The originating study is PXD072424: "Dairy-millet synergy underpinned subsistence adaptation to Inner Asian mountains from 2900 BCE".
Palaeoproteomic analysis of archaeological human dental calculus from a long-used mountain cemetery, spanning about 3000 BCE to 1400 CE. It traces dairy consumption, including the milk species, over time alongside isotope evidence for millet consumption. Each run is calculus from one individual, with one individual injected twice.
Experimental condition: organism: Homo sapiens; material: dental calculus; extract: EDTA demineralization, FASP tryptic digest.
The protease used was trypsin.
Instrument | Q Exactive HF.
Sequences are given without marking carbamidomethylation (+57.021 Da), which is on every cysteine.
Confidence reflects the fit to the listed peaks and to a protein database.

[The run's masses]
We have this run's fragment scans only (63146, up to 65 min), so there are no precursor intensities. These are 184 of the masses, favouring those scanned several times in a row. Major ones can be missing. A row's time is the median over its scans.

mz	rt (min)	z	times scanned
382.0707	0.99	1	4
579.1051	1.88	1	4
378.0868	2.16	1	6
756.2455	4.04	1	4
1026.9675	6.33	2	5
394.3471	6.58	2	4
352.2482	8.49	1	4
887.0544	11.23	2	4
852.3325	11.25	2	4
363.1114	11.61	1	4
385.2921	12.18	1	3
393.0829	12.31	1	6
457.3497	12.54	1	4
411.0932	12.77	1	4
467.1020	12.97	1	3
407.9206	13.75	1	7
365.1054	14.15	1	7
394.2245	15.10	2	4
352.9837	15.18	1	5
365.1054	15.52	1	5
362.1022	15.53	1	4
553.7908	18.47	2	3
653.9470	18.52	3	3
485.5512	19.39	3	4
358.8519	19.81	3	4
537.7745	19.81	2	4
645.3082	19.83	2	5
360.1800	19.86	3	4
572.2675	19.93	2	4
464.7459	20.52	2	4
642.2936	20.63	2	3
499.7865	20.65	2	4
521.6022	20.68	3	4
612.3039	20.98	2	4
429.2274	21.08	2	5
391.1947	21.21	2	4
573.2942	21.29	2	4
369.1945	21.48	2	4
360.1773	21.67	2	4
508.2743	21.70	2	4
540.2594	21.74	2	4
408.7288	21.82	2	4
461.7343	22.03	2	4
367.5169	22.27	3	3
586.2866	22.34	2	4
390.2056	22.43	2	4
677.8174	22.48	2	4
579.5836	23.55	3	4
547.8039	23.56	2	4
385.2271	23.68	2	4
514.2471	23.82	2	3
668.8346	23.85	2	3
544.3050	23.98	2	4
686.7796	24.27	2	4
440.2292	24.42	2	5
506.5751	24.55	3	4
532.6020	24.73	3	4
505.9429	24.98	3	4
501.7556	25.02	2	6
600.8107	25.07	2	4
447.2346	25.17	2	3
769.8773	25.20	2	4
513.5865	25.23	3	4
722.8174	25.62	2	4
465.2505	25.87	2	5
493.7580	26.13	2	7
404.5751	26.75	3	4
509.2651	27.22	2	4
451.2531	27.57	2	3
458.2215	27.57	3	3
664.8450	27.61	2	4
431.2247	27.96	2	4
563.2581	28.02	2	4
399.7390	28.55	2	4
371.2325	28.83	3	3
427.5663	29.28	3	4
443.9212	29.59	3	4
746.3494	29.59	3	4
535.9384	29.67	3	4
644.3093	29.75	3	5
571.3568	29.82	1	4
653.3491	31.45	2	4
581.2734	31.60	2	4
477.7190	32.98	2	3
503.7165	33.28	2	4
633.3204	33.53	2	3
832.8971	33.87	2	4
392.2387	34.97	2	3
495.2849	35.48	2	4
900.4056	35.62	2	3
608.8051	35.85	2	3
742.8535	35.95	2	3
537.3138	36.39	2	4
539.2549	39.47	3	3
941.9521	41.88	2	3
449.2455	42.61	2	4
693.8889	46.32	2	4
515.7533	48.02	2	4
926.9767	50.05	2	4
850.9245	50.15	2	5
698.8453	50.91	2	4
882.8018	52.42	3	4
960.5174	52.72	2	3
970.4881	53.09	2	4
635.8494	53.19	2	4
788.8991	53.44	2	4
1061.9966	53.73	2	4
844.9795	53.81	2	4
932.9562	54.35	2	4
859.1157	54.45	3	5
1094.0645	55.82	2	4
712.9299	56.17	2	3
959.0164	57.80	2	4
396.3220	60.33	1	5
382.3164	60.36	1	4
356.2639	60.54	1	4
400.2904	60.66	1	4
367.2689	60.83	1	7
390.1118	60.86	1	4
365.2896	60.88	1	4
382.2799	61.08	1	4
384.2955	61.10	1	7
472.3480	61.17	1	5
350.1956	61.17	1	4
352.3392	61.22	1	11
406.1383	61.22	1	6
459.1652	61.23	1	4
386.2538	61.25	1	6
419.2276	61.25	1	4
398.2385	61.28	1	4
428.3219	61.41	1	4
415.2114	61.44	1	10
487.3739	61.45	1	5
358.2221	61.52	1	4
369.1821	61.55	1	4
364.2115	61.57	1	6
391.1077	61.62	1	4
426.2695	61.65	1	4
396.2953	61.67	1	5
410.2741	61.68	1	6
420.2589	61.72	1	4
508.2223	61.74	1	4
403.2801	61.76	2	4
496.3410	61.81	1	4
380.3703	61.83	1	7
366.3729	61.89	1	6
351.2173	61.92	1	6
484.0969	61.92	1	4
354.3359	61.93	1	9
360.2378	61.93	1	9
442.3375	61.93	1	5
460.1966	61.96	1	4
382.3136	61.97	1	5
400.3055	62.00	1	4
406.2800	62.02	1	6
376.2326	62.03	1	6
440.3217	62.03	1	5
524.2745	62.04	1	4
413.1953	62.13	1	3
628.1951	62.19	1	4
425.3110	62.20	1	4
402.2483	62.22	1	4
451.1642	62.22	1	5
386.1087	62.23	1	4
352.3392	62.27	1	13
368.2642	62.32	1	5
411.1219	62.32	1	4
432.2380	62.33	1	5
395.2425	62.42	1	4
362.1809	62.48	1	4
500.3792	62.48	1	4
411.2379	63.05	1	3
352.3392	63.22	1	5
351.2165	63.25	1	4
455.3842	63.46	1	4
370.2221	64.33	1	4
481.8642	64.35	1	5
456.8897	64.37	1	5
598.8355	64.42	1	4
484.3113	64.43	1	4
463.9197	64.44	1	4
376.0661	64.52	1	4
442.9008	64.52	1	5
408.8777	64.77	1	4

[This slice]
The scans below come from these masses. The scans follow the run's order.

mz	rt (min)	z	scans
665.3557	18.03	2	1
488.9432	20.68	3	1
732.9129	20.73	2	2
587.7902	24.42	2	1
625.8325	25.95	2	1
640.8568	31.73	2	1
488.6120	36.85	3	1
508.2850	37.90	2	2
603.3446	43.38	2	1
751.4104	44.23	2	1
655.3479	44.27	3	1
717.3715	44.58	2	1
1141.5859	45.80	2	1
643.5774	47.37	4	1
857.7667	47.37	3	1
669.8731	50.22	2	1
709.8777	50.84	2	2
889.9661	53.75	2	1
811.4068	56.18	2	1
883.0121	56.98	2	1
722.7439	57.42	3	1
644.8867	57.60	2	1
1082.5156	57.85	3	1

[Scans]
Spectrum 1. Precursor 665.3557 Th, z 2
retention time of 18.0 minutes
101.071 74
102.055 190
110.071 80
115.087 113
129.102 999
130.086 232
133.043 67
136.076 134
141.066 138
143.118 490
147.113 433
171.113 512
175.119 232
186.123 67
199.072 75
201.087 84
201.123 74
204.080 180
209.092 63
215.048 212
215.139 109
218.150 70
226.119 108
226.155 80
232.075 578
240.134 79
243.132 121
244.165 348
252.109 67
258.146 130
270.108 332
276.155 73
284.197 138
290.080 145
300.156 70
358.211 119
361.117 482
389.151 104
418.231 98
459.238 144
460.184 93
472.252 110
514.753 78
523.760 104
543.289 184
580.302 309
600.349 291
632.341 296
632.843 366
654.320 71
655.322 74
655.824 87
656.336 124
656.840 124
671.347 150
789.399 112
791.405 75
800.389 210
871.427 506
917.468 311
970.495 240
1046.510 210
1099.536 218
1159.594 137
Peptide candidates:
- AVLEGANKEAAEK [99%]
What each peak is: y1 147.113, y2 276.155, y4 418.231, y9 917.468, y9^2+ 459.238, y10 1046.510, y10^2+ 523.760, y11 1159.594, y11^2+ 580.302, b2 171.113, b3 284.197, y1-H2O 129.102, y1-NH3 130.086, y2-H2O 258.146, y10-H2O^2+ 514.753, a2 143.118, precursor-NH3^2+ 656.840, internal LEG 300.156, imm E 102.055

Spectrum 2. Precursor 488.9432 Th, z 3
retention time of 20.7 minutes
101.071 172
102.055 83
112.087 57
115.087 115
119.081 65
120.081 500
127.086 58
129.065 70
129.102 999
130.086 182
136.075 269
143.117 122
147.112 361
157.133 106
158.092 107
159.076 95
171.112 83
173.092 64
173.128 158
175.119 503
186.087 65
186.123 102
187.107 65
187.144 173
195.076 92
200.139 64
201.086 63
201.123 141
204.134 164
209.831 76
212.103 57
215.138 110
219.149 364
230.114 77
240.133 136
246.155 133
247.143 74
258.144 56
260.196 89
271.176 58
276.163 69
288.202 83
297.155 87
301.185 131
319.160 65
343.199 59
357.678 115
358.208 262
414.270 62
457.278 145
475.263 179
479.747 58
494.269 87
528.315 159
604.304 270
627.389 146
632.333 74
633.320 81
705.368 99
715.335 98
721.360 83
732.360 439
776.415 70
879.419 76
Peptide candidates:
- EKPAQGQVVAVGPGK [99%]
What each peak is: y1 147.112, y2 204.134, y3 301.185, y4 358.208, y5 457.278, y6 528.315, y7 627.389, b2 258.144, y1-H2O 129.102, y1-NH3 130.086, y2-H2O 186.123, y2-NH3 187.107, b2-H2O 240.133, b6-H2O^2+ 297.155, b7-H2O 721.360, a1 102.055, internal GPG 212.103, imm Q 101.071

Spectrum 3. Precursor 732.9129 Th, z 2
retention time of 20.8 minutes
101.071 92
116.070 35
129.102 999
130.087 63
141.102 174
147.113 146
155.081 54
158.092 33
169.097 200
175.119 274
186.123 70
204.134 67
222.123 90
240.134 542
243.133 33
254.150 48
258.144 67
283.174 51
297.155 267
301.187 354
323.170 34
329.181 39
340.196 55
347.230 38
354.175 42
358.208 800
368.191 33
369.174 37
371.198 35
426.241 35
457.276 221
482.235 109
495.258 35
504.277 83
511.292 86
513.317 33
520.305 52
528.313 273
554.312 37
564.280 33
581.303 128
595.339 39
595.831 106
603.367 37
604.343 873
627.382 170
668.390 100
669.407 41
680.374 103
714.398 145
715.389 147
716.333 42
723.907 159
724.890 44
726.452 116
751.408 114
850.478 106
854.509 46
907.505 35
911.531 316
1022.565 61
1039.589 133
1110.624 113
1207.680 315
The same neutral mass as scan 2, in a different charge state and at about the same time. Recurring here: scan 2's b2, y1, y2, y3, y4, y5, y6 and y7.
Peptide candidates:
- EKPAQGQVVAVGPGK [99%]
What each peak is: y1 147.113, y2 204.134, y3 301.187, y4 358.208, y5 457.276, y6 528.313, y7 627.382, y8 726.452, y9 854.509, y10 911.531, y11 1039.589, y12 1110.624, y13 1207.680, y13^2+ 604.343, y14^2+ 668.390, b2 258.144, b11^2+ 554.312, y1-H2O 129.102, y1-NH3 130.087, y2-H2O 186.123, y3-H2O 283.174, y4-H2O 340.196, y6-NH3 511.292, y11-NH3 1022.565, y13-NH3^2+ 595.831, b2-H2O 240.134, precursor-H2O^2+ 723.907, internal PA-CO 141.102, internal GP 155.081, internal PA 169.097, internal VGP 254.150, internal PAQ 297.155, internal PAQG 354.175, internal PAQGQ 482.235, internal PAQGQV 581.303, imm Q 101.071

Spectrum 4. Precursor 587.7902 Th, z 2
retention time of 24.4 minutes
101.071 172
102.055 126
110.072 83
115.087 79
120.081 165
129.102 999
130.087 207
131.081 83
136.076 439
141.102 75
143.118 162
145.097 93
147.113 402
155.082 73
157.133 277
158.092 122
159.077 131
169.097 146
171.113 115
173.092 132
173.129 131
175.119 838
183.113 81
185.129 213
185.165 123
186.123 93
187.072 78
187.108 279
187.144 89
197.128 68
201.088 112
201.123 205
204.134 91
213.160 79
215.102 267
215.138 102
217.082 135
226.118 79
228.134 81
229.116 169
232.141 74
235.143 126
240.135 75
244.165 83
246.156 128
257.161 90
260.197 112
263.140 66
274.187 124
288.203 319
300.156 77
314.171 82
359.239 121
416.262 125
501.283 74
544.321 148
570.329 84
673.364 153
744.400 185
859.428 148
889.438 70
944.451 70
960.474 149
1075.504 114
Peptide candidates:
- VDTDAEQGLAR [99%]
What each peak is: y1 175.119, y2 246.156, y3 359.239, y4 416.262, y5 544.321, y6 673.364, y7 744.400, y8 859.428, y9 960.474, y10 1075.504, b2 215.102, y1-NH3 158.092, a2 187.108, imm Q 101.071, imm E 102.055

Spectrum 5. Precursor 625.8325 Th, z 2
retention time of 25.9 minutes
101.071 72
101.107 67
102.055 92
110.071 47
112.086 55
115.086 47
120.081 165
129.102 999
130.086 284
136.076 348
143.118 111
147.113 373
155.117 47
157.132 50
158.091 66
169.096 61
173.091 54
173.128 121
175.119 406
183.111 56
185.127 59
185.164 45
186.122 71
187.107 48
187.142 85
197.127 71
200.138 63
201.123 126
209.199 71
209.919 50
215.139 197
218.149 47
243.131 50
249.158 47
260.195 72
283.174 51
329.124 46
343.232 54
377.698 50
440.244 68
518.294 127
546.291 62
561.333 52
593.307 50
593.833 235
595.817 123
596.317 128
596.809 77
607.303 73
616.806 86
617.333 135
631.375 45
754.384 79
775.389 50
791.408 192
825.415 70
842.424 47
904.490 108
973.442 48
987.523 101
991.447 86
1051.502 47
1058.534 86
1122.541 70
Peptide candidates:
- KAM[Oxidation]ICIGGGSIK [99%]
What each peak is: y1 147.113, y2 260.195, y6 518.294, y7 631.375, y8 791.408, y9 904.490, b2 200.138, y1-H2O 129.102, y1-NH3 130.086, y10-CH4SO 987.523, b2-NH3 183.111, b3-CH4SO 283.174, b10-H2O 973.442, a1 101.107, precursor-CH4SO^2+ 593.833

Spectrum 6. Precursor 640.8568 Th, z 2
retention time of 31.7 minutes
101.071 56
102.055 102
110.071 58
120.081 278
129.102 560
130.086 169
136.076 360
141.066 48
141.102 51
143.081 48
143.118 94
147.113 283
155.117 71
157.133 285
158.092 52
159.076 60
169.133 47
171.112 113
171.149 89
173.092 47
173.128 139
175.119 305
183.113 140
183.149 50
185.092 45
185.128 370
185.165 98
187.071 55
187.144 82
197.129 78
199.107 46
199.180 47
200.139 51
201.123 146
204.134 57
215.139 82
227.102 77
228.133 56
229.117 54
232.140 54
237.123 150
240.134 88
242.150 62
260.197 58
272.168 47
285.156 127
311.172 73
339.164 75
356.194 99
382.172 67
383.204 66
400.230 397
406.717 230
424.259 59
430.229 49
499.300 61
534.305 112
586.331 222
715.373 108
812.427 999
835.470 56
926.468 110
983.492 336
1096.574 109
Peptide candidates:
- IALGNPESVPAGR [90%]
What each peak is: y1 175.119, y2 232.140, y4 400.230, y5 499.300, y6 586.331, y7 715.373, y8 812.427, y8^2+ 406.717, y9 926.468, y10 983.492, y11 1096.574, b2 185.128, y1-NH3 158.092, y4-NH3 383.204, y6-NH3^2+ 285.156, a2 157.133, internal LG-CO 143.118, internal VP-CO 169.133, internal LG 171.112, internal VP 197.129, internal PE-CO 199.107, internal PE 227.102, internal ALG 242.150, internal ALGN 356.194, imm E 102.055

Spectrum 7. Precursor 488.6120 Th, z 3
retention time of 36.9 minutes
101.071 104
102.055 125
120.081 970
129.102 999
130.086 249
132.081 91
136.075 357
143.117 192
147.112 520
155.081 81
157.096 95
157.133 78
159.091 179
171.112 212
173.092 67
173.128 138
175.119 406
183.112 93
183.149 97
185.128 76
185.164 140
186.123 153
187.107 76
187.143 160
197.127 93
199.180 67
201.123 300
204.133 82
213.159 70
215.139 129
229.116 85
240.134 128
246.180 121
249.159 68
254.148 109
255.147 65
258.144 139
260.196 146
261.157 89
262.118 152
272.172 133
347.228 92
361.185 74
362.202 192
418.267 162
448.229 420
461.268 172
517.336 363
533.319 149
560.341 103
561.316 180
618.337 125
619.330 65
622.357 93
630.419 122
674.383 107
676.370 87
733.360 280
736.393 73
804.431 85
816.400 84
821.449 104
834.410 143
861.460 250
Peptide candidates:
- RYAGIGDTIVATVK [99%]
What each peak is: y1 147.112, y2 246.180, y3 347.228, y4 418.267, y5 517.336, y6 630.419, b4 448.229, b5 561.316, b6 618.337, b7 733.360, b8 834.410, y1-H2O 129.102, y1-NH3 130.086, y4-NH3^2+ 201.123, b8-H2O 816.400, a5 533.319, imm Y 136.075

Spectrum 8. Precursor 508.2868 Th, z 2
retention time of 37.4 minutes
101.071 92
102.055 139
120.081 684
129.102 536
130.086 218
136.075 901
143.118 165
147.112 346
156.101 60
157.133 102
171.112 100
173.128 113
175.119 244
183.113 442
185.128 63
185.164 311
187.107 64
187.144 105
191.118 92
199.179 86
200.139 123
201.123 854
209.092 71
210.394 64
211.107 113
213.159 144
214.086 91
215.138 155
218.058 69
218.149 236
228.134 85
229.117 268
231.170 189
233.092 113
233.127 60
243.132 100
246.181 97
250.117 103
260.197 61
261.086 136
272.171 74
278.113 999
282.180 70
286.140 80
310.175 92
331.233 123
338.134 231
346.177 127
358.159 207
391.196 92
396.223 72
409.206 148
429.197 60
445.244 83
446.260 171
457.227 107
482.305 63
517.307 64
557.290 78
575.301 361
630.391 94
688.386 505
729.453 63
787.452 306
Peptide candidates:
- EVVLQ[Deamidated]DIAK [99%]
What each peak is: y1 147.112, y2 218.149, y3 331.233, y4 446.260, y5 575.301, y6 688.386, y7 787.452, b2 229.117, y1-H2O 129.102, y1-NH3 130.086, y2-H2O 200.139, y5-H2O 557.290, b2-H2O 211.107, b3-H2O 310.175, a1 102.055, a2 201.123, internal LQ[Deamidated]D 358.159, internal Q[Deamidated]DIA 429.197, internal VLQ[Deamidated]D 457.227

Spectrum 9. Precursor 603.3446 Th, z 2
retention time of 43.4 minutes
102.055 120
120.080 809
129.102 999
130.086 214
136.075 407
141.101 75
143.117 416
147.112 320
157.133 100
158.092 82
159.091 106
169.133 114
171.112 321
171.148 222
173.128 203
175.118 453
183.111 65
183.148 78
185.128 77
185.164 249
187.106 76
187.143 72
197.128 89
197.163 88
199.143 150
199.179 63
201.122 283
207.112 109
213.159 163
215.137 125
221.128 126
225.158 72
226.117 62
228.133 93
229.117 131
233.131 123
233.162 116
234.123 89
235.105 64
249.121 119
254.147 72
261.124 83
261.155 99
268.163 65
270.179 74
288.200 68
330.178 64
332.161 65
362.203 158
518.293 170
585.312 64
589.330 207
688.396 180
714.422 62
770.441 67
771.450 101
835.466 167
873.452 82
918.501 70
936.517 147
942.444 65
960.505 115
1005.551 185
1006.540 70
Peptide candidates:
- GIVTFVAGVTNK [99%]
What each peak is: y1 147.112, y2 261.155, y3 362.203, y6 589.330, y8 835.466, y9 936.517, b2 171.112, b3 270.179, b5 518.293, b7 688.396, y1-H2O 129.102, y1-NH3 130.086, y9-H2O 918.501, a2 143.117, internal VAG 228.133, imm F 120.080

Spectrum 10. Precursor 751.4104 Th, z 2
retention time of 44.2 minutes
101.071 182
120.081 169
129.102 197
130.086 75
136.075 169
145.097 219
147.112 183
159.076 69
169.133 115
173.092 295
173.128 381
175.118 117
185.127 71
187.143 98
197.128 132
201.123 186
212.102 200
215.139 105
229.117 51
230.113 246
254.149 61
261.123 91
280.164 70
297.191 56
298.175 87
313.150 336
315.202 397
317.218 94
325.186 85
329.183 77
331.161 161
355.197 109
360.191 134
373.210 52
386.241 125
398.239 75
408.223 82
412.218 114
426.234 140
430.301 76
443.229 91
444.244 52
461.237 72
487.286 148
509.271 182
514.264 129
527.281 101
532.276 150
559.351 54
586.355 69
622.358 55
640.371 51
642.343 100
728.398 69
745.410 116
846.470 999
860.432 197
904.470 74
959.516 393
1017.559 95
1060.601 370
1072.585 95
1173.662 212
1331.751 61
Peptide candidates:
- TVQTIVDADGLEIK [99%]
What each peak is: y1 147.112, y5 559.351, y7 745.410, y7^2+ 373.210, y8 860.432, y9 959.516, y10 1072.585, b2 201.123, b3 329.183, y1-H2O 129.102, y1-NH3 130.086, y12-H2O^2+ 642.343, b4-H2O 412.218, a2 173.128, imm Q 101.071

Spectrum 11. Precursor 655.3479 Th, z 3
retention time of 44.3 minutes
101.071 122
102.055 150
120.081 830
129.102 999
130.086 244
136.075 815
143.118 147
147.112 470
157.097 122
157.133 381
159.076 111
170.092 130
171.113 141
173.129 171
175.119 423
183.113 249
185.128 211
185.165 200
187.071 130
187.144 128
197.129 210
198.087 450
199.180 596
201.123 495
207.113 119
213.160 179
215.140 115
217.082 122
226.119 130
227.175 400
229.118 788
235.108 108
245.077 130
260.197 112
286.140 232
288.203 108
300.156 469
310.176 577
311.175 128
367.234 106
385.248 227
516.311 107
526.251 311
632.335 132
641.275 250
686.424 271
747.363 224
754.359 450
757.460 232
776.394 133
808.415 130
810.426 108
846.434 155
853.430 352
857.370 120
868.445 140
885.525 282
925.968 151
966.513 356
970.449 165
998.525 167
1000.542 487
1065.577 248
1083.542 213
Peptide candidates:
- IDALN[Deamidated]ENKVLVLDTDYK [50%]
- IDALNEN[Deamidated]KVLVLDTDYK [45%]
What each peak is for the first candidate: y1 147.112, y2 310.176, y4 526.251, y5 641.275, y6 754.359, y7 853.430, y8 966.513, y9 1065.577, y13^2+ 776.394, y15^2+ 868.445, y16^2+ 925.968, b2 229.118, b3 300.156, b9 998.525, y1-H2O 129.102, y1-NH3 130.086, a2 201.123, imm E 102.055, imm Y 136.075

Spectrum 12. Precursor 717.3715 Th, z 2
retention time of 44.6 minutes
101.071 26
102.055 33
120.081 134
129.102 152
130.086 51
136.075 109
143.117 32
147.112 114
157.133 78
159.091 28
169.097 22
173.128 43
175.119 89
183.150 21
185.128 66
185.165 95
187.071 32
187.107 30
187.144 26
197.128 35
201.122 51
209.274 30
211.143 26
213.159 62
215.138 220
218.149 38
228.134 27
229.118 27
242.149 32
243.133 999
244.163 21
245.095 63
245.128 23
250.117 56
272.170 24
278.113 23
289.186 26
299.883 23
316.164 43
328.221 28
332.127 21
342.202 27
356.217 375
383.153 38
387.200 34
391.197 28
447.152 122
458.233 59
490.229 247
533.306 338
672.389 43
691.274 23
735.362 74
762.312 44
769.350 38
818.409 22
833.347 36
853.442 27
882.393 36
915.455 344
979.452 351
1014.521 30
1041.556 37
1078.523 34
Peptide candidates:
- LEIVPM[Oxidation]SDPFAAK [99%]
What each peak is: y1 147.112, y2 218.149, y3 289.186, y5 533.306, y7 735.362, y8 882.393, y9 979.452, y9^2+ 490.229, y10 1078.523, b2 243.133, b3 356.217, y1-H2O 129.102, y1-NH3 130.086, y2-NH3 201.122, y9-CH4SO 915.455, y9-CH4SO^2+ 458.233, y10-CH4SO 1014.521, a2 215.138, a3 328.221, internal IV-CO 185.165, internal VP 197.128, internal IV 213.159, internal PM[Oxidation] 245.095, internal PF 245.128, internal PFA 316.164, internal PM[Oxidation]S 332.127, internal EIV 342.202, internal PFAA 387.200, internal PM[Oxidation]SD 447.152, internal PM[Oxidation]SDPF 691.274, imm E 102.055, imm F 120.081

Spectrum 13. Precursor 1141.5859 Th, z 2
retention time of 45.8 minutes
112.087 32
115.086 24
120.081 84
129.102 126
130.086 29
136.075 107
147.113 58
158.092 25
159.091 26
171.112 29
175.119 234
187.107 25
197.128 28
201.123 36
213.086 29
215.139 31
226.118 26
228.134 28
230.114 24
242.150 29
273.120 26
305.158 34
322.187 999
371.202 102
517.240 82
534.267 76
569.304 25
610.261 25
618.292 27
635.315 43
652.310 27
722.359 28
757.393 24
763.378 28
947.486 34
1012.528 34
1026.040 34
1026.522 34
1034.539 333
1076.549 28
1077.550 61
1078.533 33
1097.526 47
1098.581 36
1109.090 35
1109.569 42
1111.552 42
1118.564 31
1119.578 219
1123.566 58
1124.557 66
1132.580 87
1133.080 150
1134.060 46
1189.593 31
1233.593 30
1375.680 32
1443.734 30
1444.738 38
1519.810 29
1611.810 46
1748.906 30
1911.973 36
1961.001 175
Peptide candidates:
- VDRPTPLQWNQAIQTPDFR [99%]
What each peak is: y1 175.119, y2 322.187, y4 534.267, y5 635.315, y6 763.378, y8 947.486, y10 1189.593, y11 1375.680, y16 1911.973, y17^2+ 1034.539, b3 371.202, b5 569.304, b13 1519.810, b15 1748.906, b17 1961.001, y1-NH3 158.092, y2-NH3 305.158, y4-NH3 517.240, y5-NH3 618.292, b9-NH3 1076.549, a2 187.107, precursor-H2O^2+ 1132.580, precursor-NH3^2+ 1133.080, internal PD 213.086, internal QT 230.114, internal LQ 242.150, imm R-NH3 112.087, imm F 120.081, imm W 159.091

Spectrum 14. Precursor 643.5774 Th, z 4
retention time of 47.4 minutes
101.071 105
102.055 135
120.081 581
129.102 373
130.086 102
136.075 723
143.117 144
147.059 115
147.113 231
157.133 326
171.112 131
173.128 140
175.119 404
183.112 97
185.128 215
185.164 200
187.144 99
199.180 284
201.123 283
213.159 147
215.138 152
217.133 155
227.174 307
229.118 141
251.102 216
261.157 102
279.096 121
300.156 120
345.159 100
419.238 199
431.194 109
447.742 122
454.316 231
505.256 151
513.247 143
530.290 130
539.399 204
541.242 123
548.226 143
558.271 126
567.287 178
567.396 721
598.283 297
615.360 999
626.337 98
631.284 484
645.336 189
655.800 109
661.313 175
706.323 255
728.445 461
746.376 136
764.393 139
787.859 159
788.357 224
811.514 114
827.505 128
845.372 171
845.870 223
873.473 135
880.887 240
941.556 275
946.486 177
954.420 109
Peptide candidates:
- RVVVLPFADYTDADDIESAYRR [99%]
What each peak is: y1 175.119, y7^2+ 447.742, y8^2+ 505.256, y10^2+ 598.283, y11^2+ 655.800, y12^2+ 706.323, y13^2+ 787.859, y14^2+ 845.372, y15^2+ 880.887, y16^2+ 954.420, b4 454.316, b5 567.396, b7 811.514, b2-NH3^2+ 120.081, a5 539.399, internal PFAD 431.194, imm E 102.055, imm Y 136.075, y13^2+ 13C 788.357, y14^2+ 13C 845.870

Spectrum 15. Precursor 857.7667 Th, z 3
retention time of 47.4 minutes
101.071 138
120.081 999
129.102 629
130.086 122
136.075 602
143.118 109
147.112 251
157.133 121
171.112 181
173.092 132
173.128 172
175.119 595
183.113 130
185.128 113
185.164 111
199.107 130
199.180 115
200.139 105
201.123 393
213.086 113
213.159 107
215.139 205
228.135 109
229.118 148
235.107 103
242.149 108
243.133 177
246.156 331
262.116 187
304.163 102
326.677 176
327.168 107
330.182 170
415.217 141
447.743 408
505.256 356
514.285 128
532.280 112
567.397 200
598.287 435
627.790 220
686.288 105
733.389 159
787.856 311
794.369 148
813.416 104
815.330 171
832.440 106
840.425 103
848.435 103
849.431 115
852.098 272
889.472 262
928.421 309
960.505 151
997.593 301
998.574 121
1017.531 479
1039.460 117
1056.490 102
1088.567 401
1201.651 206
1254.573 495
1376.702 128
The same neutral mass as scan 14, at another charge and at about the same time. The peaks in common include that scan's b5, y1, y7^2+, y8^2+, y10^2+ and y13^2+.
Peptide candidates:
- RVVVLPFADYTDADDIESAYRR [90%]
What each peak is: y1 175.119, y5^2+ 326.677, y7^2+ 447.743, y8^2+ 505.256, y10^2+ 598.287, y13^2+ 787.856, b5 567.397, b2-NH3^2+ 120.081, imm Y 136.075

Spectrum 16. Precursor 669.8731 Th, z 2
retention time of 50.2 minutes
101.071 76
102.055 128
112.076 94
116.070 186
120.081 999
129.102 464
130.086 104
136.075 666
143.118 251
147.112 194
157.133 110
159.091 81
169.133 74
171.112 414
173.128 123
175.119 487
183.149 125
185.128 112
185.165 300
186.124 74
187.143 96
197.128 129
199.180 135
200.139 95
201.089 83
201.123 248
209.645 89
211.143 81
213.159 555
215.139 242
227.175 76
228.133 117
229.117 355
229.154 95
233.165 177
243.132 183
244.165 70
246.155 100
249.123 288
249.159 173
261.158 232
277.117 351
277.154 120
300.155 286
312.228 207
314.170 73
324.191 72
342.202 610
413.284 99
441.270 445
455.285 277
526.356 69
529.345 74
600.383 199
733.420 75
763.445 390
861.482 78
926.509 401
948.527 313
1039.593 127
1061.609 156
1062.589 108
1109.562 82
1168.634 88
Peptide candidates:
- VAELYYAVLAAR [99%]
What each peak is: y1 175.119, y2 246.155, y5 529.345, y6 600.383, y7 763.445, y8 926.509, y9 1039.593, y10 1168.634, b2 171.112, b3 300.155, a2 143.118, internal AEL 314.170, imm E 102.055, imm Y 136.075

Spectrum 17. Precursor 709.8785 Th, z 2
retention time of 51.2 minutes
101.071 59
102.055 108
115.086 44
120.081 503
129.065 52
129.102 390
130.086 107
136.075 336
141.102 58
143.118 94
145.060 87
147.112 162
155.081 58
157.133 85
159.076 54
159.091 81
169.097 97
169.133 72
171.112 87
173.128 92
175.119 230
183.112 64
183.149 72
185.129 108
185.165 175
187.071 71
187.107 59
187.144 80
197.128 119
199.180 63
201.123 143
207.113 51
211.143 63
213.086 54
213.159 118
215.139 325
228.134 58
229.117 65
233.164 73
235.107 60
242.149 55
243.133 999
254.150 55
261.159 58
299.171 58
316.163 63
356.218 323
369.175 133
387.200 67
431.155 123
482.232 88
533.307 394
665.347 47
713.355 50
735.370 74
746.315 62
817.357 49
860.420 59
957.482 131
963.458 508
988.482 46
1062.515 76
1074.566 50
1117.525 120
Peptide candidates:
- LEIVPMSDPFAAK isolated at M+1 [99%]
What each peak is: y1 147.112, y5 533.307, y7 735.370, y9 963.458, y9^2+ 482.232, b2 243.133, b3 356.218, y1-H2O 129.102, y1-NH3 130.086, y2-NH3 201.123, a2 215.139, internal VP-CO 169.133, internal IV-CO 185.165, internal VP 197.128, internal DP 213.086, internal IV 213.159, internal PFA 316.163, internal PFAA 387.200, internal PMSD 431.155, imm E 102.055, imm F 120.081

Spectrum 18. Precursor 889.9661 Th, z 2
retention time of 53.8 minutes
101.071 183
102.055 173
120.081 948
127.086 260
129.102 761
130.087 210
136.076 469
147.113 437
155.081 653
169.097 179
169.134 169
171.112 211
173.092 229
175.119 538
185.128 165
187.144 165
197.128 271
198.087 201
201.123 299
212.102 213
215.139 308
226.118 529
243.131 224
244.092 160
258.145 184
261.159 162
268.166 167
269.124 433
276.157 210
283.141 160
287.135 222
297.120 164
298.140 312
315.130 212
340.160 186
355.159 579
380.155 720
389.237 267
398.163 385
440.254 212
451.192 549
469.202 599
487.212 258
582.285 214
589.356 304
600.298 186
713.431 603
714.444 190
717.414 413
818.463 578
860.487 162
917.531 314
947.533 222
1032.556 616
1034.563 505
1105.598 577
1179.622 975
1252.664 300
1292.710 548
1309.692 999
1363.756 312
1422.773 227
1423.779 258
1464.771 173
Peptide candidates:
- QPEGITNPPIDDLLEK [45%]
- AVPSEAGQKEAKGHIEK [5%]
What each peak is for the first candidate: y1 147.113, y2 276.157, y3 389.237, b2 226.118, b3 355.159, y1-H2O 129.102, y1-NH3 130.087, y2-H2O 258.145, a1 101.071, imm E 102.055

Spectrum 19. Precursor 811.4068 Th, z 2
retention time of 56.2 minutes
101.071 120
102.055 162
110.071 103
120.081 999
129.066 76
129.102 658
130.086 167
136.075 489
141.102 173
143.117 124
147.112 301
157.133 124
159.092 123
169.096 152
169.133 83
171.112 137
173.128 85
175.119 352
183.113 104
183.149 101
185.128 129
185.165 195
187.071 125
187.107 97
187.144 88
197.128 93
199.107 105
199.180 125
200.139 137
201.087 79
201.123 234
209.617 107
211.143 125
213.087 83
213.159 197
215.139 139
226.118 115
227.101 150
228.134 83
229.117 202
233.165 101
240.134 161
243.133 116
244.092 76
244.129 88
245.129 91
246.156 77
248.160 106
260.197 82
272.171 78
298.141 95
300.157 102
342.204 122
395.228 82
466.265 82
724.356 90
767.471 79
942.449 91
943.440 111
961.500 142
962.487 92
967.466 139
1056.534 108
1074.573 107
Peptide candidates:
- APESYLWDVAETIK [90%]
What each peak is: y1 147.112, y2 260.197, y8 961.500, y9 1074.573, b2 169.096, b3 298.141, y1-H2O 129.102, y1-NH3 130.086, a2 141.102, imm E 102.055, imm Y 136.075, imm W 159.092

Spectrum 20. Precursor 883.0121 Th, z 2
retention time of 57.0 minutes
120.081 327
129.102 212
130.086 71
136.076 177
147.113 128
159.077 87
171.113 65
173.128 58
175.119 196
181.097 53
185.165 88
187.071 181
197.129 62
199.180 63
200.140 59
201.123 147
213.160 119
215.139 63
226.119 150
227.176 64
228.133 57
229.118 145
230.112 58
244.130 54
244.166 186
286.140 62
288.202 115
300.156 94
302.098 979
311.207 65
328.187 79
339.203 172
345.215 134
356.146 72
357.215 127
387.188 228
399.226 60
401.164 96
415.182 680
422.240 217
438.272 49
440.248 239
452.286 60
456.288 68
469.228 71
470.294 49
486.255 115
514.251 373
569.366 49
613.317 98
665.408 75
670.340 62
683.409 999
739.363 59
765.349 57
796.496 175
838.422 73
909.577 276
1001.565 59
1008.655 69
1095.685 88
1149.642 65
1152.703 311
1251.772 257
Peptide candidates:
- DADLVVGSVLIPGALTPK [99%]
What each peak is: y1 147.113, y2 244.166, y3 345.215, y7 683.409, y8 796.496, y9 909.577, y10 1008.655, y11 1095.685, y12 1152.703, y13 1251.772, b2 187.071, b3 302.098, b4 415.182, b5 514.251, b6 613.317, b7 670.340, y1-H2O 129.102, y1-NH3 130.086, y3-NH3 328.187, b8-H2O 739.363, a2 159.077, a4 387.188, a5 486.255, internal LV-CO 185.165, internal LT-H2O 197.129, internal LI-CO 199.180, internal DL-CO 201.123, internal LV 213.160, internal LT 215.139, internal PGA 226.119, internal LI 227.176, internal DL 229.118, internal VGS 244.130, internal ADL 300.156, internal IPGA 339.203, internal GSVL 357.215, internal ADLV 399.226, internal PGALT 440.248

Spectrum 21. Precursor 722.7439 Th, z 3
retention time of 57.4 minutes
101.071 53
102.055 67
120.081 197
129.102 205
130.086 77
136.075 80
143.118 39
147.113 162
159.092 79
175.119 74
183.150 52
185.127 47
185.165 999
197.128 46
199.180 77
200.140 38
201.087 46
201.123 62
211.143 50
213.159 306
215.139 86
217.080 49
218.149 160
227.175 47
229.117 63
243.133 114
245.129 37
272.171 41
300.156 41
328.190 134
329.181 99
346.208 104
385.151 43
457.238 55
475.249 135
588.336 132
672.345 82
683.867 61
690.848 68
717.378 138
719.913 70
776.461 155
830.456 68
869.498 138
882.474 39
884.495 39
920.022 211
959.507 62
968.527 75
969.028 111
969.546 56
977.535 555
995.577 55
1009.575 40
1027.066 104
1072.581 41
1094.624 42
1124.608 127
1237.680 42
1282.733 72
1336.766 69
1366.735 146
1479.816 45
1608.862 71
Peptide candidates:
- LVDTWLKPLLEIEIEQAR [90%]
What each peak is: y1 175.119, y12^2+ 719.913, y13^2+ 776.461, y14^2+ 869.498, y15^2+ 920.022, y16^2+ 977.535, y17^2+ 1027.066, b2 213.159, b3 328.190, y16-H2O^2+ 968.527, y16-NH3^2+ 969.028, a2 185.165, internal PL-CO 183.150, internal LL-CO 199.180, internal PL 211.143, internal LE-CO 215.139, internal DT 217.080, internal LL 227.175, internal LE 243.133, imm Q 101.071, imm E 102.055, imm W 159.092

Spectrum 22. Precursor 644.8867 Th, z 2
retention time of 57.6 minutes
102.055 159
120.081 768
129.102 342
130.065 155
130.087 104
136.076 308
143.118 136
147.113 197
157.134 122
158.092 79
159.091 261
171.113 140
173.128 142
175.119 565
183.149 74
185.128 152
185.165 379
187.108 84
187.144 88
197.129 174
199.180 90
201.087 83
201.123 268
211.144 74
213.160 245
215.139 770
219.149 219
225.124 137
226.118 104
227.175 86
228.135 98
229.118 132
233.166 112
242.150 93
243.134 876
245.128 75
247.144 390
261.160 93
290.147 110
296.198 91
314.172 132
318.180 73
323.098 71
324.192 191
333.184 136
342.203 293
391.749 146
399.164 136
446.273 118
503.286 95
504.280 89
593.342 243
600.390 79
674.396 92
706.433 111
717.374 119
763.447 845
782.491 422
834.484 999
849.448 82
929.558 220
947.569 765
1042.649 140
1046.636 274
Peptide candidates:
- ELVLAGLFIASR [99%]
What each peak is: y1 175.119, y4 446.273, y5 593.342, y6 706.433, y7 763.447, y8 834.484, y9 947.569, y10 1046.636, b2 243.134, b3 342.203, y1-NH3 158.092, y2-NH3 245.128, y9-H2O 929.558, b2-H2O 225.124, b3-H2O 324.192, a1 102.055, a2 215.139, internal GL-CO 143.118, internal LA-CO 157.134, internal GL 171.113, internal LA 185.128, internal LV-CO 185.165, internal LV 213.160, internal LF-CO 233.166, internal LAG 242.150, internal LF 261.160, internal GLF 318.180, imm F 120.081

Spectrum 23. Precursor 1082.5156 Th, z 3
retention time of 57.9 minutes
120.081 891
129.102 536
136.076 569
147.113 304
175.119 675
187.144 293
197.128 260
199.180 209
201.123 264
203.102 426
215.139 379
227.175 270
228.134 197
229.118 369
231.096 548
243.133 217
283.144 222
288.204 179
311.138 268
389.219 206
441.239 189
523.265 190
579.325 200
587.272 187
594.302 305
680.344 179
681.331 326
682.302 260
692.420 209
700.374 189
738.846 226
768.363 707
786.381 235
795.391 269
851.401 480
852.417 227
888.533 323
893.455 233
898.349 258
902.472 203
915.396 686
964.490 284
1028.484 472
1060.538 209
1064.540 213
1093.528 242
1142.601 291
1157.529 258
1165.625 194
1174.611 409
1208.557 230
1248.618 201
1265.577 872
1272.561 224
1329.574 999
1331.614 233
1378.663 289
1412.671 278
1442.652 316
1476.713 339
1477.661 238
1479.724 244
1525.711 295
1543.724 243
Peptide candidates:
- TESGFTQM[Oxidation]PPRDILLTIGDEIM[Oxidation]SSANSFR [99%]
What each peak is: y1 175.119, y4 523.265, y5 594.302, y6 681.331, y7 768.363, y8 915.396, y9 1028.484, y10 1157.529, y11 1272.561, y12 1329.574, y13 1442.652, y14 1543.724, y21^2+ 1174.611, b2 231.096, b8 898.349, b12^2+ 682.302, b13^2+ 738.846, b14^2+ 795.391, y8-CH4SO 851.401, y9-CH4SO 964.490, y10-CH4SO 1093.528, y11-CH4SO 1208.557, y12-CH4SO 1265.577, y13-CH4SO 1378.663, y14-H2O 1525.711, y21-CH4SO^2+ 1142.601, b14-H2O^2+ 786.381, b16-H2O^2+ 893.455, a2 203.102, internal LT-CO 187.144, internal LT-H2O 197.128, internal IL-CO 199.180, internal DI-CO 201.123, internal LT 215.139, internal IL 227.175, internal DI 229.118, internal EI 243.133, internal PPRDI 579.325, imm F 120.081

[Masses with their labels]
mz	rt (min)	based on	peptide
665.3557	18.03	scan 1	AVLEGANKEAAEK
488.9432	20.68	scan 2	EKPAQGQVVAVGPGK
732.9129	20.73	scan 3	EKPAQGQVVAVGPGK
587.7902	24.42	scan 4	VDTDAEQGLAR
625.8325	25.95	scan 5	KAM[Oxidation]ICIGGGSIK
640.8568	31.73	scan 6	IALGNPESVPAGR
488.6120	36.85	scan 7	RYAGIGDTIVATVK
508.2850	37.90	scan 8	EVVLQ[Deamidated]DIAK
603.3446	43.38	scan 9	GIVTFVAGVTNK
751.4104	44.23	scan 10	TVQTIVDADGLEIK
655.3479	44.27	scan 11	IDALN[Deamidated]ENKVLVLDTDYK (site uncertain)
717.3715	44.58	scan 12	LEIVPM[Oxidation]SDPFAAK
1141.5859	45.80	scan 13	VDRPTPLQWNQAIQTPDFR
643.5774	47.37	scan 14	RVVVLPFADYTDADDIESAYRR
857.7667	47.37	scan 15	RVVVLPFADYTDADDIESAYRR
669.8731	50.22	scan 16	VAELYYAVLAAR
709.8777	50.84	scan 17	LEIVPMSDPFAAK isolated at M+1
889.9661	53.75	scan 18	QPEGITNPPIDDLLEK (only a guess)
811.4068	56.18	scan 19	APESYLWDVAETIK
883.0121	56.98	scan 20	DADLVVGSVLIPGALTPK
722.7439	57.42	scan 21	LVDTWLKPLLEIEIEQAR
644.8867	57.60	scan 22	ELVLAGLFIASR
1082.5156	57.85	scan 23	TESGFTQM[Oxidation]PPRDILLTIGDEIM[Oxidation]SSANSFR